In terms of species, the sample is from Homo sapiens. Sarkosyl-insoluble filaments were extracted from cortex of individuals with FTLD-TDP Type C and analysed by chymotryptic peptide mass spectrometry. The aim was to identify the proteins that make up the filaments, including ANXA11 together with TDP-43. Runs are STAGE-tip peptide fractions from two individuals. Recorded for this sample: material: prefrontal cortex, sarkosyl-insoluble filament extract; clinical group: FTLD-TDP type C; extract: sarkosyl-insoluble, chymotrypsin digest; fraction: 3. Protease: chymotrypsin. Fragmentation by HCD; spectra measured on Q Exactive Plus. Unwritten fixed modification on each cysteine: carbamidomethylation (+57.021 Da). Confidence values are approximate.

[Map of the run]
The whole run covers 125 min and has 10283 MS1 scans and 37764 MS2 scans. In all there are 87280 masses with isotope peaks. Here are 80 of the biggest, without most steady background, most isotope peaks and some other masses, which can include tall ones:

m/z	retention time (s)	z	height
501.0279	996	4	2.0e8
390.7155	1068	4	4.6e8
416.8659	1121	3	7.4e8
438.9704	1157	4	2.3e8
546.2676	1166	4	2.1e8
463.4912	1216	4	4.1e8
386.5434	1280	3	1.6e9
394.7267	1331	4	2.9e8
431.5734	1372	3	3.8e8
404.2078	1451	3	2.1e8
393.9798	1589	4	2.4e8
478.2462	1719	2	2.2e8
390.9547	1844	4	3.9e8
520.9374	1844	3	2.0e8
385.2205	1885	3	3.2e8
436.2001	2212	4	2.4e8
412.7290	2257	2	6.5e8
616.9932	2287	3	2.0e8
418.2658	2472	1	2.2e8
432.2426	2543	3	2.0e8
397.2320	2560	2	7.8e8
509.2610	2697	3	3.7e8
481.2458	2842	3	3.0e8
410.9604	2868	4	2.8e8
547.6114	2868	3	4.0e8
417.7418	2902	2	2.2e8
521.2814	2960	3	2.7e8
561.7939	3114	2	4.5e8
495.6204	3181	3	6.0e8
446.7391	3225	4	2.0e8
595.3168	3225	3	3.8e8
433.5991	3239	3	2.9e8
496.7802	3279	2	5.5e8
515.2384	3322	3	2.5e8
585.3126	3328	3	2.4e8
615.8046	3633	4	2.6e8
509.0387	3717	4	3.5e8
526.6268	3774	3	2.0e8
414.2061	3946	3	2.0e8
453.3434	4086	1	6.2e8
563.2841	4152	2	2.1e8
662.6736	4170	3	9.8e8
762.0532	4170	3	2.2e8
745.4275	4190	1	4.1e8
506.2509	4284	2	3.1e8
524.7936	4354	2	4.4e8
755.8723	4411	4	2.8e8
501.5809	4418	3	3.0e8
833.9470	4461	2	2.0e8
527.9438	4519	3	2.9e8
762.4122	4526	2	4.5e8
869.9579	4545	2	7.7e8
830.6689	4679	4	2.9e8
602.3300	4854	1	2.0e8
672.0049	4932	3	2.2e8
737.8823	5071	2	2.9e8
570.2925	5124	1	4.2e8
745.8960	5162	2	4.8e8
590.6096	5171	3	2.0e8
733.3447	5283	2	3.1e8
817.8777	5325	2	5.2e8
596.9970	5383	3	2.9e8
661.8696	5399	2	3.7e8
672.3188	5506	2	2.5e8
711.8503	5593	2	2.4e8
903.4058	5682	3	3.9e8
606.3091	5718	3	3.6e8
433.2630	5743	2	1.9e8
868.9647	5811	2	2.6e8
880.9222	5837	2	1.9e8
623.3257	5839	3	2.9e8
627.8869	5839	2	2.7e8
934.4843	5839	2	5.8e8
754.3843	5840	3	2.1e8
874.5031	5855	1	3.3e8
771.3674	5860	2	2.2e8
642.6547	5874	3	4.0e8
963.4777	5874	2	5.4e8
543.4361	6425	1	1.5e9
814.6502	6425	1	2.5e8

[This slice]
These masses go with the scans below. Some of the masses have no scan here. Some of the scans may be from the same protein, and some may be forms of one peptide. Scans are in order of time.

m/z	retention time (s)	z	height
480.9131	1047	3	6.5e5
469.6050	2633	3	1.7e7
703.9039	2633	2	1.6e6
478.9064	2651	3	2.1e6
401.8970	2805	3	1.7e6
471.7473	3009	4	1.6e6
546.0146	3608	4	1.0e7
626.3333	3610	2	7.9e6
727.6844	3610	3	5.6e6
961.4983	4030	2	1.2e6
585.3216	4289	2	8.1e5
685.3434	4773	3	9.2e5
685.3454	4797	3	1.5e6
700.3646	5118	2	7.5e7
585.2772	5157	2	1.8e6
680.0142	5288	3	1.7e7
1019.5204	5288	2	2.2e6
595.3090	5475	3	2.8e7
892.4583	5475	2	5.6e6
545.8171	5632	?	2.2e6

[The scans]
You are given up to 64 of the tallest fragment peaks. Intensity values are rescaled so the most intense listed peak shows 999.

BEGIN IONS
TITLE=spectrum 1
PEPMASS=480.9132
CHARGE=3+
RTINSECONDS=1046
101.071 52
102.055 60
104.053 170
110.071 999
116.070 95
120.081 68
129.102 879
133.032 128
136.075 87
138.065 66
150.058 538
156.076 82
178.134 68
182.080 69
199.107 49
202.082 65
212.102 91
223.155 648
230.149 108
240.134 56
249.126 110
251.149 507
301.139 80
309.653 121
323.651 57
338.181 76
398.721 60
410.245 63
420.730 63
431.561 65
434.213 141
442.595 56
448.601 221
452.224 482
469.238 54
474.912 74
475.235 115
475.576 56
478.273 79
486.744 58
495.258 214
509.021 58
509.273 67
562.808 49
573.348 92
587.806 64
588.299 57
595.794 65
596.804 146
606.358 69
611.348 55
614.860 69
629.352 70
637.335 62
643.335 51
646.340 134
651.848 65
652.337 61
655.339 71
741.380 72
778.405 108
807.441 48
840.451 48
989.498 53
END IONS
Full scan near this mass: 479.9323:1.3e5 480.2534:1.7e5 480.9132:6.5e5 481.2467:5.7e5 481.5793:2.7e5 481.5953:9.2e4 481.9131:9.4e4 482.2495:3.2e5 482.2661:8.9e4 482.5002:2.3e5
Top candidate: HISNPNGDKTKVM
Estimated confidence: 99%
Protein: Actin-related protein 2/3 complex subunit 2 (ARPC2, O15144)
Peak labels: 110.071 Imm-H, 223.155 a2, 150.058 y1, 251.149 b2, 452.224 b4, 495.258 y9²⁺, 104.053 Imm-M, 596.804 b11²⁺, 434.213 b4-H2O, 646.340 b12²⁺, 475.235 precursor-NH3³⁺, 249.126 y2, 778.405 y7, 230.149 int KT, 212.102 int NP, 478.273 y4, 338.181 b3, 474.912 precursor-H2O³⁺, 606.358 y5, 202.082 int SN, 595.794 y11²⁺, 587.806 b11-H2O²⁺, 637.335 b12-H2O²⁺, 652.337 y12²⁺, 486.744 y9-NH3²⁺, 323.651 b6-NH3²⁺, 588.299 b11-NH3²⁺, 989.498 y9, 643.335 y12-H2O²⁺

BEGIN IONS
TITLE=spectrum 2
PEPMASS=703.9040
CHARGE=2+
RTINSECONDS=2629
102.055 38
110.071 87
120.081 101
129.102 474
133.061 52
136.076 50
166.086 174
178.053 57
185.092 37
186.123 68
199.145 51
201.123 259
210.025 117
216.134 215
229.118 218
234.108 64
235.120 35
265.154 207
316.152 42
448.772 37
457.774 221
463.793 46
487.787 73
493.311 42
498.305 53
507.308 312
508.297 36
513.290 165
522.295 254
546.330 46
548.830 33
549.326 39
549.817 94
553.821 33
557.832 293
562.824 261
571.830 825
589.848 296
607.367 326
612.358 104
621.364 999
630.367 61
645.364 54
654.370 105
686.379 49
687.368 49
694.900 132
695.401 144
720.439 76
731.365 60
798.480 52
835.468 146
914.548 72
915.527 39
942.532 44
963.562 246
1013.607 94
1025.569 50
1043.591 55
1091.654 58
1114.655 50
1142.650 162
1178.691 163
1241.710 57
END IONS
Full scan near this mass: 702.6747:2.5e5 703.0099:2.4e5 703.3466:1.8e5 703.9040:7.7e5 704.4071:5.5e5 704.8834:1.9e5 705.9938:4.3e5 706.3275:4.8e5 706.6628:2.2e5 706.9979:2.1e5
Top candidate: VESKKDRVTVVF
Estimated confidence: 99%
Protein: Actin-related protein 2/3 complex subunit 2 (ARPC2, O15144)
Peak labels: 621.364 b11²⁺, 571.830 b10²⁺, 589.848 y10²⁺, 562.824 b10-H2O²⁺, 201.123 a2, 522.295 b9²⁺, 963.562 y8, 229.118 b2, 216.134 int SK, 265.154 y2, 166.086 y1, 513.290 b9-H2O²⁺, 1178.691 y10, 1142.650 b10, 835.468 y7, 695.401 precursor-H2O²⁺ iso1, 694.900 precursor-H2O²⁺, 654.370 y11²⁺, 612.358 b11-H2O²⁺, 120.081 Imm-F, 720.439 y6, 914.548 a8, 1091.654 y9, 1241.710 b11, 1043.591 b9, 645.364 y11-H2O²⁺, 199.145 int VV, 1025.569 b9-H2O, 1114.655 a10, 687.368 b6, 546.330 y9²⁺, 942.532 b8, 316.152 b3, 102.055 Imm-E

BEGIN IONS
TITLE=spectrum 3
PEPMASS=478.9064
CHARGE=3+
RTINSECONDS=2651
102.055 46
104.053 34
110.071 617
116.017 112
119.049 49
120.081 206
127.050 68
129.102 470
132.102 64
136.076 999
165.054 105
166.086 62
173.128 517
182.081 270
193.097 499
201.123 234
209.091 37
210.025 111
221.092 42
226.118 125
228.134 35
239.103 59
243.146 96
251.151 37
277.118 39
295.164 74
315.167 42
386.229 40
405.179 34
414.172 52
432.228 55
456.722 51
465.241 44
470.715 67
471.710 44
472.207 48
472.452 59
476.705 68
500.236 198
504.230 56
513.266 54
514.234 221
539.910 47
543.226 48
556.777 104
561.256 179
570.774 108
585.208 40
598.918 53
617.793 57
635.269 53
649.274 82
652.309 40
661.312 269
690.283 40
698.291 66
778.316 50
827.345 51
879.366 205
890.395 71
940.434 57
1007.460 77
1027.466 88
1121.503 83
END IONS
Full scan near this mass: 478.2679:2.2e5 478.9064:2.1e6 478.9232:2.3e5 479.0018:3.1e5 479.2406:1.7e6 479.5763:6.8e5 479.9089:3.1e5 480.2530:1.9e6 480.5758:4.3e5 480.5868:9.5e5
Top candidate: ISINKTEGCHIY
Estimated confidence: 99%
Protein: Adenylyl cyclase-associated protein 2 (CAP2, P40123)
Peak labels: 136.076 Imm-Y, 110.071 Imm-H, 173.128 a2, 182.081 y1, 661.312 y11²⁺, 201.123 b2, 879.366 y7, 561.256 y9²⁺, 570.774 b10²⁺, 243.146 int NK, 1121.503 y9, 649.274 y5, 1007.460 y8, 295.164 y2, 617.793 y10²⁺, 504.230 y8²⁺, 432.228 y3, 778.316 y6, 102.055 Imm-E, 315.167 int SIN, 652.309 y11-H2O²⁺, 251.151 int HI, 228.134 int IN

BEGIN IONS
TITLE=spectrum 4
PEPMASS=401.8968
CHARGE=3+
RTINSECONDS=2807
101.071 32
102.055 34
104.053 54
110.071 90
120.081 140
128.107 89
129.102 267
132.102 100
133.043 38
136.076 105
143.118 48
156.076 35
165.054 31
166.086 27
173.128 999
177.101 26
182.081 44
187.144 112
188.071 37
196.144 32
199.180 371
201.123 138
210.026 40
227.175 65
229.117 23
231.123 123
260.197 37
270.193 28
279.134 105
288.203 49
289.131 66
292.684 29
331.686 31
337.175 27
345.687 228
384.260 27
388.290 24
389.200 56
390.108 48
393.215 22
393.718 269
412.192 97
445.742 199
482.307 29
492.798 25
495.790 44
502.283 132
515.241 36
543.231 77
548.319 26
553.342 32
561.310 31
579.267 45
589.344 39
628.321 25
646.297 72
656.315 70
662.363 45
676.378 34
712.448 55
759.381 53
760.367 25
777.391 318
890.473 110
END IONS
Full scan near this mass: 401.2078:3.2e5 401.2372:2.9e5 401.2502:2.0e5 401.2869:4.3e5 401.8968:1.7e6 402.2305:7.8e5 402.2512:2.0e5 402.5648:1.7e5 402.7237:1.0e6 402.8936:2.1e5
Top candidate: SIIIDNCKKL
Estimated confidence: 99%
Protein: Adenylyl cyclase-associated protein 2 (CAP2, P40123)
Peak labels: 173.128 a2, 777.391 y6, 445.742 y7²⁺, 201.123 b2, 502.283 y8²⁺, 890.473 y7, 132.102 y1, 389.200 y6²⁺, 759.381 y6-H2O, 390.108 int DNC, 662.363 y5, 133.043 Imm-C(cam), 260.197 y2, 331.686 y5²⁺, 548.319 y4, 760.367 y6-NH3, 388.290 y3

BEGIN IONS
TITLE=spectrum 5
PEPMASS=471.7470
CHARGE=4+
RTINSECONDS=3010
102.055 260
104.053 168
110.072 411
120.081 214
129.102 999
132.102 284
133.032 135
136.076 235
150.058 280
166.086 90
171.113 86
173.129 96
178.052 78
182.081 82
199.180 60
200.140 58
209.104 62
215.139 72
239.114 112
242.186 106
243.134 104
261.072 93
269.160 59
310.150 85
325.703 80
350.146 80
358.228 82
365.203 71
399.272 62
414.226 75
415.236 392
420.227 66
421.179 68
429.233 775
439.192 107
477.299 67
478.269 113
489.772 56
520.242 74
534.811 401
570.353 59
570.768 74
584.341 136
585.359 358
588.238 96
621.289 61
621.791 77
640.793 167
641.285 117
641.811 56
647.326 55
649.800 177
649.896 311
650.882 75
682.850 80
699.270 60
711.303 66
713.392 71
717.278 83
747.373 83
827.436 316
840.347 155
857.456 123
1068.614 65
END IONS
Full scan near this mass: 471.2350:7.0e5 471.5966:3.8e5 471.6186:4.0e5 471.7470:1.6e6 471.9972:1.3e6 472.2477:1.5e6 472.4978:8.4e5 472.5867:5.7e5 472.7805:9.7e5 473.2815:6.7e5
Top candidate: LKNSRILAGDVETHAEM
Estimated confidence: 90%
Protein: Adenylyl cyclase-associated protein 2 (CAP2, P40123)
Peak labels: 110.072 Imm-H, 534.811 b10²⁺, 150.058 y1, 102.055 Imm-E, 104.053 Imm-M, 584.341 b11²⁺, 439.192 int ETHA, 242.186 b2, 588.238 y5, 310.150 int THA, 717.278 y6, 350.146 y6-H2O²⁺, 477.299 b9²⁺, 1068.614 b10, 699.270 y6-H2O

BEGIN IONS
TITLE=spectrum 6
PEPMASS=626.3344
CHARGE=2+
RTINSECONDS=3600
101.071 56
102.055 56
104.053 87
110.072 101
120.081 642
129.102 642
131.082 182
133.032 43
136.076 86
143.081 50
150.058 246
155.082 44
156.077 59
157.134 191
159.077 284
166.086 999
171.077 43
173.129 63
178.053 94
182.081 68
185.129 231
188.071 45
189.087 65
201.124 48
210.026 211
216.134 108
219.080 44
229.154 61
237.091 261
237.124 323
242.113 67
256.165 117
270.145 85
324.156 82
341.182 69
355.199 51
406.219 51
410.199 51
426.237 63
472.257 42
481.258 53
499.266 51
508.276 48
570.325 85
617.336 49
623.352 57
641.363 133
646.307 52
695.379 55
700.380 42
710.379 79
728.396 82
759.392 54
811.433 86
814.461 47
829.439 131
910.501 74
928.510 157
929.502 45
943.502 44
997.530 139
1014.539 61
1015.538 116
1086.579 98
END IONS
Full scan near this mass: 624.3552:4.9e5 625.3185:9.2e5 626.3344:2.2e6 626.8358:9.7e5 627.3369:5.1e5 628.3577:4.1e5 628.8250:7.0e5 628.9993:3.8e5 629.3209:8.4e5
Top candidate: SKTGPVASTVSAF
Estimated confidence: 99%
Protein: Adenylyl cyclase-associated protein 2 (CAP2, P40123)
Peak labels: 166.086 y1, 120.081 Imm-F, 237.124 y2, 159.077 int TG, 131.082 int TG-CO, 928.510 b10, 997.530 b11-H2O, 641.363 b7, 829.439 b9, 1015.538 b11, 216.134 b2, 1086.579 b12, 811.433 b9-H2O, 570.325 b6, 324.156 y3, 728.396 b8, 710.379 b8-H2O, 910.501 b10-H2O, 189.087 int ST, 173.129 int TV-CO, 623.352 b7-H2O, 499.266 b11-H2O²⁺, 355.199 int TGPV, 406.219 b9-H2O²⁺, 201.124 int TV, 508.276 b11²⁺, 155.082 int GP, 171.077 int ST-H2O

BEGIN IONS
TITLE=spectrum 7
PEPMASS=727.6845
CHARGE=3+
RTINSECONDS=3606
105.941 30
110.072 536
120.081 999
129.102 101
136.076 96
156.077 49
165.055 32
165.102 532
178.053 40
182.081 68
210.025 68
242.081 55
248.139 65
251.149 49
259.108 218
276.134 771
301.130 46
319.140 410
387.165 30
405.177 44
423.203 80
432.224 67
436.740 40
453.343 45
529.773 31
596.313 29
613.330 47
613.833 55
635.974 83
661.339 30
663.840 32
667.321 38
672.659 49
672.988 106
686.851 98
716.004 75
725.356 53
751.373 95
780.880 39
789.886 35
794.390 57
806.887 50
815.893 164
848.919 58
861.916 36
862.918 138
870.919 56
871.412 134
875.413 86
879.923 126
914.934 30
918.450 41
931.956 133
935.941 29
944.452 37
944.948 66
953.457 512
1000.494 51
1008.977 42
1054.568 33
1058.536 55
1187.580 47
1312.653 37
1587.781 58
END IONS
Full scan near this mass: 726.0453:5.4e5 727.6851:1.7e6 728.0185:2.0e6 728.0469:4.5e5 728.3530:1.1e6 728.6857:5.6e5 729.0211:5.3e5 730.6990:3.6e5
Top candidate: FQFQEEGKEGENRAVIHY
Estimated confidence: 99%
Protein: Actin-related protein 2/3 complex subunit 2 (ARPC2, O15144)
Peak labels: 120.081 Imm-F, 276.134 b2, 110.072 Imm-H, 953.457 y16²⁺, 319.140 y2, 259.108 b2-NH3, 815.893 y14²⁺, 871.412 y15-NH3²⁺, 931.956 b16²⁺, 879.923 y15²⁺, 686.851 y12²⁺, 136.076 Imm-Y, 751.373 y13²⁺, 875.413 b15²⁺, 635.974 y16³⁺, 423.203 b3, 182.081 y1, 432.224 y3, 944.948 y16-NH3²⁺, 248.139 a2, 870.919 y15-H2O²⁺, 1058.536 y9, 806.887 y14-H2O²⁺, 251.149 int IH, 1187.580 y10, 301.130 y2-H2O, 405.177 int FQE, 1008.977 y17-NH3²⁺, 436.740 y7²⁺, 944.452 y16-H2O²⁺, 529.773 y9²⁺, 387.165 int FQE-H2O

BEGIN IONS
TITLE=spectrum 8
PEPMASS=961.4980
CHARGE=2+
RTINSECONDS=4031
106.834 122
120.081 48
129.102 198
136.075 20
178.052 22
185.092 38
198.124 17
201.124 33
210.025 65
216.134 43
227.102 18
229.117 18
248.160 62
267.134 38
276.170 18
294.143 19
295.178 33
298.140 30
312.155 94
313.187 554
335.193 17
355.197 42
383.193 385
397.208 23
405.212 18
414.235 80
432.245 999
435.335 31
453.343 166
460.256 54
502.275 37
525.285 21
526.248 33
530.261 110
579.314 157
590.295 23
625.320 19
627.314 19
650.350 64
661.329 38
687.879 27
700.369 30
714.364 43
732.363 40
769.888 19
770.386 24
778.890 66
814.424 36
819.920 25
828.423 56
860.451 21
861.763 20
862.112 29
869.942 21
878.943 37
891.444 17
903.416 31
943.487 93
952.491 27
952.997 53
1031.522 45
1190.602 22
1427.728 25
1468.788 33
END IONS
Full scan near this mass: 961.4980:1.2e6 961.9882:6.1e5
Top candidate: KFENAAAGNKPEAVEVTF
Estimated confidence: 90%
Protein: Actin-related protein 2/3 complex subunit 2 (ARPC2, O15144)
Peak labels: 778.890 b15²⁺, 828.423 b16²⁺, 952.997 precursor-H2O²⁺ iso1, 120.081 Imm-F, 1031.522 b10, 714.364 b14²⁺, 732.363 b7, 661.329 b6, 267.134 y2, 878.943 b17²⁺, 952.491 precursor-H2O²⁺, 1427.728 b14, 770.386 b15-H2O²⁺ iso1, 590.295 b5, 1190.602 y11, 869.942 b17-H2O²⁺, 769.888 b15-H2O²⁺, 276.170 b2, 405.212 b3, 891.444 y8

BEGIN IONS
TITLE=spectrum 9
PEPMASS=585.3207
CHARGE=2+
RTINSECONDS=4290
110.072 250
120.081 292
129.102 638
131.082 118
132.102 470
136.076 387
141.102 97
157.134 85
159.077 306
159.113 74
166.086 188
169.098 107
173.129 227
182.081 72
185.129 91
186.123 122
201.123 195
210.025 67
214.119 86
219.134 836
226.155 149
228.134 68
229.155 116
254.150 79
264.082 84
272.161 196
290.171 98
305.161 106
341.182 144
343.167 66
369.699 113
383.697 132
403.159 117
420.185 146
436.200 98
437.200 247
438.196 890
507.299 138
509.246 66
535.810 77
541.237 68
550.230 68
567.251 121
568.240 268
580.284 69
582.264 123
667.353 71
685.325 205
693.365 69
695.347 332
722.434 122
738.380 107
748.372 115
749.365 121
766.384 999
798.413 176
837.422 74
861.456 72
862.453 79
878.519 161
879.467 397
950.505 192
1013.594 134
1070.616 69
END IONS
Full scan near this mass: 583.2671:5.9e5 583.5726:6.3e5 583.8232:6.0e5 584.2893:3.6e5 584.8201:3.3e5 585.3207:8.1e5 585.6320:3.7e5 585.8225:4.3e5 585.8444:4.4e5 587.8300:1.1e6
Top candidate: SVSHGNLAIASL isolated at M+1
Estimated confidence: 99%
Protein: KN motif and ankyrin repeat domain-containing protein 3 (KANK3, Q6NY19)
Peak labels: 766.384 b8, 219.134 y2, 132.102 y1, 879.467 b9, 695.347 b7, 110.072 Imm-H, 272.161 y3-H2O, 201.123 y2-H2O, 950.505 b10, 383.697 b8²⁺, 582.264 b6, 749.365 b8-NH3, 748.372 b8-H2O, 169.098 b2-H2O, 290.171 y3, 862.453 b9-H2O iso1, 159.113 a2, 861.456 b9-H2O, 667.353 a7

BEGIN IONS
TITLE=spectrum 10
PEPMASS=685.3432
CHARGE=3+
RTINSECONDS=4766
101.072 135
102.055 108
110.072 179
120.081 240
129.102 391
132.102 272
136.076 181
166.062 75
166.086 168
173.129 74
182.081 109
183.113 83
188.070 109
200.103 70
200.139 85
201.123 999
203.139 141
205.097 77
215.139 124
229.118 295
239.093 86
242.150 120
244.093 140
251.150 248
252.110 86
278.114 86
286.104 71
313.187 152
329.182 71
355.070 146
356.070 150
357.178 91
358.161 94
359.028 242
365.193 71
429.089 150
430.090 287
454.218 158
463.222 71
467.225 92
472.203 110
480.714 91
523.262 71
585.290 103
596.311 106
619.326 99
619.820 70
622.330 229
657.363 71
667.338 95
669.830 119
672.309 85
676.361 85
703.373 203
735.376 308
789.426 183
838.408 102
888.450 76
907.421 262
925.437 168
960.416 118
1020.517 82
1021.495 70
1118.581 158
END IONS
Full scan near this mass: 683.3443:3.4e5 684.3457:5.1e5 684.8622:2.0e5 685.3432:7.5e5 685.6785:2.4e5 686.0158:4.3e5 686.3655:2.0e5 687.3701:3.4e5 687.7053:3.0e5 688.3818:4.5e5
Top candidate: DLENLPASKDSIVHQAGM[Oxidation]L
Estimated confidence: 90%
Protein: Actin-related protein 2/3 complex subunit 2 (ARPC2, O15144)
Peak labels: 201.123 a2, 735.376 y14²⁺, 229.118 b2, 132.102 y1, 703.373 y14-CH4SO²⁺, 110.072 Imm-H, 101.072 Imm-Q, 215.139 y2-CH4SO, 472.203 b4, 102.055 Imm-E, 585.290 b5, 358.161 b3, 357.178 int LEN, 672.309 y6, 888.450 b17²⁺
Likely interfering peptide: NHLSAVSESIQAL (2+, m/z 684.86): 203.139 y2, 252.110 b2, 365.193 b3, 523.262 b5, 622.330 b6, 838.408 b8, 925.437 b9

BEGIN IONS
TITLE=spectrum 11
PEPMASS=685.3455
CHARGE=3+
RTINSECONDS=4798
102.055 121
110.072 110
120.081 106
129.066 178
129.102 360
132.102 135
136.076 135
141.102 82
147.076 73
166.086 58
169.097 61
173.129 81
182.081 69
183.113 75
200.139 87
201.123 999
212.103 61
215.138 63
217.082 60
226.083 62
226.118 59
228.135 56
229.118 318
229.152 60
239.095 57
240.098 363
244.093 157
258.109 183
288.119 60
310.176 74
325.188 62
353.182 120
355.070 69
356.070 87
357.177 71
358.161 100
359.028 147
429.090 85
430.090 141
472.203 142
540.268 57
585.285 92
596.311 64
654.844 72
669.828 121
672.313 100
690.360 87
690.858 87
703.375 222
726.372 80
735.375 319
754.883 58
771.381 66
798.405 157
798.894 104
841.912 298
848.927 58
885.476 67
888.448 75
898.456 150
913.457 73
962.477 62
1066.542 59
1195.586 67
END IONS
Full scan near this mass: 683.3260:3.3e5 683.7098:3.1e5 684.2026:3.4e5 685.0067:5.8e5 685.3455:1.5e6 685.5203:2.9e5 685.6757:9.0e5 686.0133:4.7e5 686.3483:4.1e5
Same precursor as scan 10. The peaks in common include scan 10's b2, b3, b4, b5, b17²⁺, y1, y6 and y14²⁺.
Top candidate: DLENLPASKDSIVHQAGM[Oxidation]L
Estimated confidence: 90%
Protein: Actin-related protein 2/3 complex subunit 2 (ARPC2, O15144)
Peak labels: 201.123 a2, 735.375 y14²⁺, 229.118 b2, 703.375 y14-CH4SO²⁺, 472.203 b4, 132.102 y1, 102.055 Imm-E, 110.072 Imm-H, 358.161 b3, 672.313 y6, 585.285 b5, 726.372 y14-H2O²⁺, 888.448 b17²⁺, 913.457 y17²⁺, 357.177 int LEN, 771.381 y7, 215.138 y2-CH4SO, 325.188 int NLP

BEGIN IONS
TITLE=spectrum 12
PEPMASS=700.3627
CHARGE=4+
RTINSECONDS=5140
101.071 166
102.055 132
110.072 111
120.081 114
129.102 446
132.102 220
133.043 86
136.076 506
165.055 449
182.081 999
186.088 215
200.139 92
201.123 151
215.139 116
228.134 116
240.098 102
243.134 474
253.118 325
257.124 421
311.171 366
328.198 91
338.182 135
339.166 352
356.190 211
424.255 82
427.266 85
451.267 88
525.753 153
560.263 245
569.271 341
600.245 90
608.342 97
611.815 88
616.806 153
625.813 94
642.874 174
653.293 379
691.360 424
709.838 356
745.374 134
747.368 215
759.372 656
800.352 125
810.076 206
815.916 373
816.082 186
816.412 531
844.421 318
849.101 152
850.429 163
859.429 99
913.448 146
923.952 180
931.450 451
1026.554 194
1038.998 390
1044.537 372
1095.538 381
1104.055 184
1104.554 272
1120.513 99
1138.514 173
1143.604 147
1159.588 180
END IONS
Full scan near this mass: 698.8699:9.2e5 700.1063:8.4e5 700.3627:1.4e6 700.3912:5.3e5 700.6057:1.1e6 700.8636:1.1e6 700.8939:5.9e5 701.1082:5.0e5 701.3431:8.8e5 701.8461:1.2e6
Top candidate: RVEYQEDRNDLVISETELKQVAY isolated at M+1
Estimated confidence: 90%
Protein: Adenylyl cyclase-associated protein 2 (CAP2, P40123)
Peak labels: 182.081 y1, 759.372 b12²⁺, 816.412 b20³⁺ iso1, 136.076 Imm-Y, 1038.998 b17²⁺, 1095.538 b18²⁺, 653.293 b10²⁺, 815.916 b13²⁺, 709.838 b11²⁺, 253.118 y2, 816.082 b20³⁺, 1159.588 b19²⁺, 923.952 b15²⁺, 101.071 Imm-Q, 850.429 b14-H2O²⁺, 849.101 b21³⁺, 102.055 Imm-E, 120.081 b2-NH3²⁺, 859.429 b14²⁺, 608.342 y5, 427.266 int KQVA

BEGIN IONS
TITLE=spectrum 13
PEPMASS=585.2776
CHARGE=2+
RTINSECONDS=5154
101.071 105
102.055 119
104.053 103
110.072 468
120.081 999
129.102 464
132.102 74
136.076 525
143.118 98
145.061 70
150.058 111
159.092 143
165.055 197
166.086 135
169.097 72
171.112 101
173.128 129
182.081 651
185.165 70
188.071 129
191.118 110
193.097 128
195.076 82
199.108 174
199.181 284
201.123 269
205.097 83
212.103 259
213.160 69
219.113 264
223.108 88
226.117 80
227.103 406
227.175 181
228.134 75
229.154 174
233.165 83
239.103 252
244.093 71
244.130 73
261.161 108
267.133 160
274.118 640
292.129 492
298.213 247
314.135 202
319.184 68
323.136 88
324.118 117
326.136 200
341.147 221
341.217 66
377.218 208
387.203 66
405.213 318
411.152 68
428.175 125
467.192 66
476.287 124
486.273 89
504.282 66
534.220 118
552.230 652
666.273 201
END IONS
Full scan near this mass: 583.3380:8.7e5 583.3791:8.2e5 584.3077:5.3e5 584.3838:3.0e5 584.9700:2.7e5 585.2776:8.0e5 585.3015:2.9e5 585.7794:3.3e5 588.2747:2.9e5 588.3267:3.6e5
Top candidate: GSFLVNPESGY
Estimated confidence: 99%
Protein: Actin-related protein 2/3 complex subunit 2 (ARPC2, O15144)
Peak labels: 120.081 Imm-F, 552.230 y5, 182.081 y1, 274.118 b3-H2O, 136.076 Imm-Y, 292.129 b3, 227.103 int PE, 405.213 b4, 212.103 int NP, 239.103 y2, 341.147 int NPE, 377.218 a4, 314.135 int PES, 666.273 y6, 326.136 y3, 199.108 int PE-CO, 428.175 int NPES, 476.287 a5, 102.055 Imm-E, 534.220 y5-H2O, 261.161 int FL, 486.273 b5-H2O, 323.136 int NPE-H2O, 233.165 int FL-CO, 145.061 b2, 185.165 int LV-CO, 213.160 int LV, 387.203 b4-H2O, 504.282 b5

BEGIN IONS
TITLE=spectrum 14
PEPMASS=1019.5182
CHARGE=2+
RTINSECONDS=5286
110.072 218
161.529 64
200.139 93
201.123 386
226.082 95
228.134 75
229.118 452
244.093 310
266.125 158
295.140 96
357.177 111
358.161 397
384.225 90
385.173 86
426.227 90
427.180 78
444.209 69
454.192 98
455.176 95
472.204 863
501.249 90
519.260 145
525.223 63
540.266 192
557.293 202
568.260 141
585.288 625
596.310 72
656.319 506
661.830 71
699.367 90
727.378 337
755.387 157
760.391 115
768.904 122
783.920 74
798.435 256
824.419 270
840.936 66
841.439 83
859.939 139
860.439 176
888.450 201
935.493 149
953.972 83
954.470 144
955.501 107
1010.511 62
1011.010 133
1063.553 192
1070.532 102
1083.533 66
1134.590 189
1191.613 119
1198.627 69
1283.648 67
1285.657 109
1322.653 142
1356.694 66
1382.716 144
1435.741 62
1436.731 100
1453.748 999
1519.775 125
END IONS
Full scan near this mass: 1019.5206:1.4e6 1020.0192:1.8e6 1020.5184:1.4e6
Relative to scan 10, this peptide measures about 15.99 Da lighter. Recurring here: scan 10's b2, b3, b4, b5 and b17²⁺. Moved by the same mass, divided by the ion's charge: scan 10's y6 to 656.319, y14²⁺ to 727.378.
Top candidate: DLENLPASKDSIVHQAGML
Estimated confidence: 99%
Protein: Actin-related protein 2/3 complex subunit 2 (ARPC2, O15144)
Peak labels: 1453.748 y14, 472.204 b4, 585.288 b5, 656.319 y6, 229.118 b2, 358.161 b3, 201.123 a2, 727.378 y14²⁺, 244.093 int EN, 824.419 b15²⁺, 110.072 Imm-H, 557.293 a5, 888.450 b17²⁺, 860.439 b16²⁺ iso1, 266.125 int HQ, 755.387 y7, 519.260 y5, 954.470 b18²⁺ iso1, 1382.716 b13, 568.260 b5-NH3, 859.939 b16²⁺, 1011.010 precursor-NH3²⁺, 1519.775 b14, 760.391 b14²⁺, 357.177 int LEN, 1285.657 y12, 955.501 y9, 1070.532 y10, 1436.731 y14-NH3, 454.192 b4-H2O, 455.176 b4-NH3, 226.082 int EN-H2O, 200.139 int NL-CO, 384.225 int PASK, 841.439 y16²⁺ iso1, 953.972 b18²⁺, 228.134 int NL, 783.920 y15²⁺, 444.209 a4, 1198.627 y11, 1283.648 b12, 1356.694 y13, 840.936 y16²⁺, 1083.533 b10, 1435.741 y14-H2O, 1010.511 precursor-H2O²⁺

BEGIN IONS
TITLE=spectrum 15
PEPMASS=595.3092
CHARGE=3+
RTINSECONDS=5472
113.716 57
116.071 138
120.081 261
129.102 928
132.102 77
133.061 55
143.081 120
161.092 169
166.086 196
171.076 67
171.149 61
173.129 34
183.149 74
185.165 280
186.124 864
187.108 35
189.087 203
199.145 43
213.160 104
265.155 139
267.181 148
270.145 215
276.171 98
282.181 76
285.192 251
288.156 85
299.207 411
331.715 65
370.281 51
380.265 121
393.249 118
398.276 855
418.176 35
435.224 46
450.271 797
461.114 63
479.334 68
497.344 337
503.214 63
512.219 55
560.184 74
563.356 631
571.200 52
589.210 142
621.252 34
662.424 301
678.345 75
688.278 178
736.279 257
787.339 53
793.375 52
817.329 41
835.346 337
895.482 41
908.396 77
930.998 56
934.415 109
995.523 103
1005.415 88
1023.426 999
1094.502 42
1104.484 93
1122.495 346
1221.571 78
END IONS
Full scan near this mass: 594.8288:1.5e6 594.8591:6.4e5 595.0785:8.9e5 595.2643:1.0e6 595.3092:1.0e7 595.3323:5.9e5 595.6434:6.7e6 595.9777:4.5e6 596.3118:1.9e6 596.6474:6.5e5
Top candidate: STVFKDDDDVVIGKVF
Estimated confidence: 99%
Protein: Actin-related protein 2/3 complex subunit 2 (ARPC2, O15144)
Peak labels: 1023.426 b9, 186.124 int GK, 398.276 int VIGK, 450.271 y4, 563.356 y5, 299.207 int IGK, 1122.495 b10, 662.424 y6, 185.165 int VI-CO, 120.081 Imm-F, 285.192 int GKV, 270.145 b3-H2O, 189.087 b2, 166.086 y1, 161.092 a2, 265.155 y2, 393.249 y3, 213.160 int VI, 276.171 int FK, 1104.484 b10-H2O, 1005.415 b9-H2O, 288.156 b3, 1221.571 b11, 908.396 b8, 282.181 y5²⁺, 678.345 b6, 171.076 b2-H2O, 331.715 y6²⁺, 503.214 b9-H2O²⁺, 461.114 int DDDD, 171.149 int VV-CO, 512.219 b9²⁺, 793.375 b7, 435.224 b4, 199.145 int VV, 1094.502 a10

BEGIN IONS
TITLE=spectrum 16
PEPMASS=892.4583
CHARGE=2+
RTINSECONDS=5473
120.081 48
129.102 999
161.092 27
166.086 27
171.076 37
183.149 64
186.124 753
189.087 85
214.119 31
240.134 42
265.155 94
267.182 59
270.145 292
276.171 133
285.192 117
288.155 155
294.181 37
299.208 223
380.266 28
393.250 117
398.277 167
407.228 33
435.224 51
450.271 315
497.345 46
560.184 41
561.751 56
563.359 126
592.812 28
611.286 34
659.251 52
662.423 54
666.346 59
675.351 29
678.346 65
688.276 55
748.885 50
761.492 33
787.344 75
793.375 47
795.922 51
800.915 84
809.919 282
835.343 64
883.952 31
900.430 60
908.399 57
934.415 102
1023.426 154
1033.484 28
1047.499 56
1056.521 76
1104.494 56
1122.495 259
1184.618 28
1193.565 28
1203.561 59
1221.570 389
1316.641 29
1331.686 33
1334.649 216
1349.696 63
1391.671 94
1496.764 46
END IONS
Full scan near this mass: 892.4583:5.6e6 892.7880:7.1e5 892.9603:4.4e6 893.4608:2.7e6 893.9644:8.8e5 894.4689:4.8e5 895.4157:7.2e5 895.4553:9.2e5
Same neutral mass as scan 15, at another charge and at about the same time. Recurring here: scan 15's b10, b11, y1, y2, y3, y4, y5 and y6.
Top candidate: STVFKDDDDVVIGKVF
Estimated confidence: 99%
Protein: Actin-related protein 2/3 complex subunit 2 (ARPC2, O15144)
Peak labels: 186.124 int GK, 1221.570 b11, 450.271 y4, 270.145 b3-H2O, 809.919 b15²⁺, 1122.495 b10, 299.208 int IGK, 1334.649 b12, 398.277 int VIGK, 288.155 b3, 1023.426 b9, 276.171 int FK, 563.359 y5, 393.250 y3, 285.192 int GKV, 265.155 y2, 1391.671 b13, 189.087 b2, 800.915 b15-H2O²⁺, 678.346 b6, 1349.696 y12, 666.346 y12-H2O²⁺, 1203.561 b11-H2O, 908.399 b8, 561.751 b10²⁺, 1104.494 b10-H2O, 662.423 y6, 435.224 b4, 748.885 y13²⁺, 120.081 Imm-F, 793.375 b7, 1496.764 y13, 171.076 b2-H2O, 611.286 b11²⁺, 407.228 a4, 1331.686 y12-H2O, 761.492 y7, 883.952 precursor-NH3²⁺, 675.351 y12²⁺, 1316.641 b12-H2O, 1193.565 a11, 166.086 y1, 161.092 a2

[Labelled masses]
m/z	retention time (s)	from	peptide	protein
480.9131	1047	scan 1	HISNPNGDKTKVM	ARPC2
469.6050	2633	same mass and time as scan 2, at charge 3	VESKKDRVTVVF	ARPC2
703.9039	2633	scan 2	VESKKDRVTVVF	ARPC2
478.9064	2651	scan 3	ISINKTEGCHIY	CAP2
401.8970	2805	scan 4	SIIIDNCKKL	CAP2
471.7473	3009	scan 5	LKNSRILAGDVETHAEM	CAP2
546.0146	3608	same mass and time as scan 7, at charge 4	FQFQEEGKEGENRAVIHY	ARPC2
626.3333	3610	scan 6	SKTGPVASTVSAF	CAP2
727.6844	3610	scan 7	FQFQEEGKEGENRAVIHY	ARPC2
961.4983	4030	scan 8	KFENAAAGNKPEAVEVTF	ARPC2
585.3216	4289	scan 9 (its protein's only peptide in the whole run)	SVSHGNLAIASL isolated at M+1	KANK3 (rests on one peptide)
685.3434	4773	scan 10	DLENLPASKDSIVHQAGM[Oxidation]L	ARPC2
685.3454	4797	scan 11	DLENLPASKDSIVHQAGM[Oxidation]L	ARPC2
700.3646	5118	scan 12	RVEYQEDRNDLVISETELKQVAY isolated at M+1	CAP2
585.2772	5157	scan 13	GSFLVNPESGY	ARPC2
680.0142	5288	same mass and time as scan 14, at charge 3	DLENLPASKDSIVHQAGML	ARPC2
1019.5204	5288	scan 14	DLENLPASKDSIVHQAGML	ARPC2
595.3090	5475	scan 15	STVFKDDDDVVIGKVF	ARPC2
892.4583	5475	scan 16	STVFKDDDDVVIGKVF	ARPC2
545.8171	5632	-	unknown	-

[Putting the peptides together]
- Scans 1, 2, 7, 8, 10, 11, 13, 14, 15 and 16: 7 peptides of Actin-related protein 2/3 complex subunit 2 (ARPC2, O15144). These scans cover residues 18-35, 44-56, 81-91, 98-116, 129-146 and 154-181 of its 300 residues.
- Scans 3, 4, 5, 6 and 12: 5 peptides of Adenylyl cyclase-associated protein 2 (CAP2, P40123). These scans cover residues 61-77, 210-222, 333-355, 372-381 and 411-422 of its 477 residues.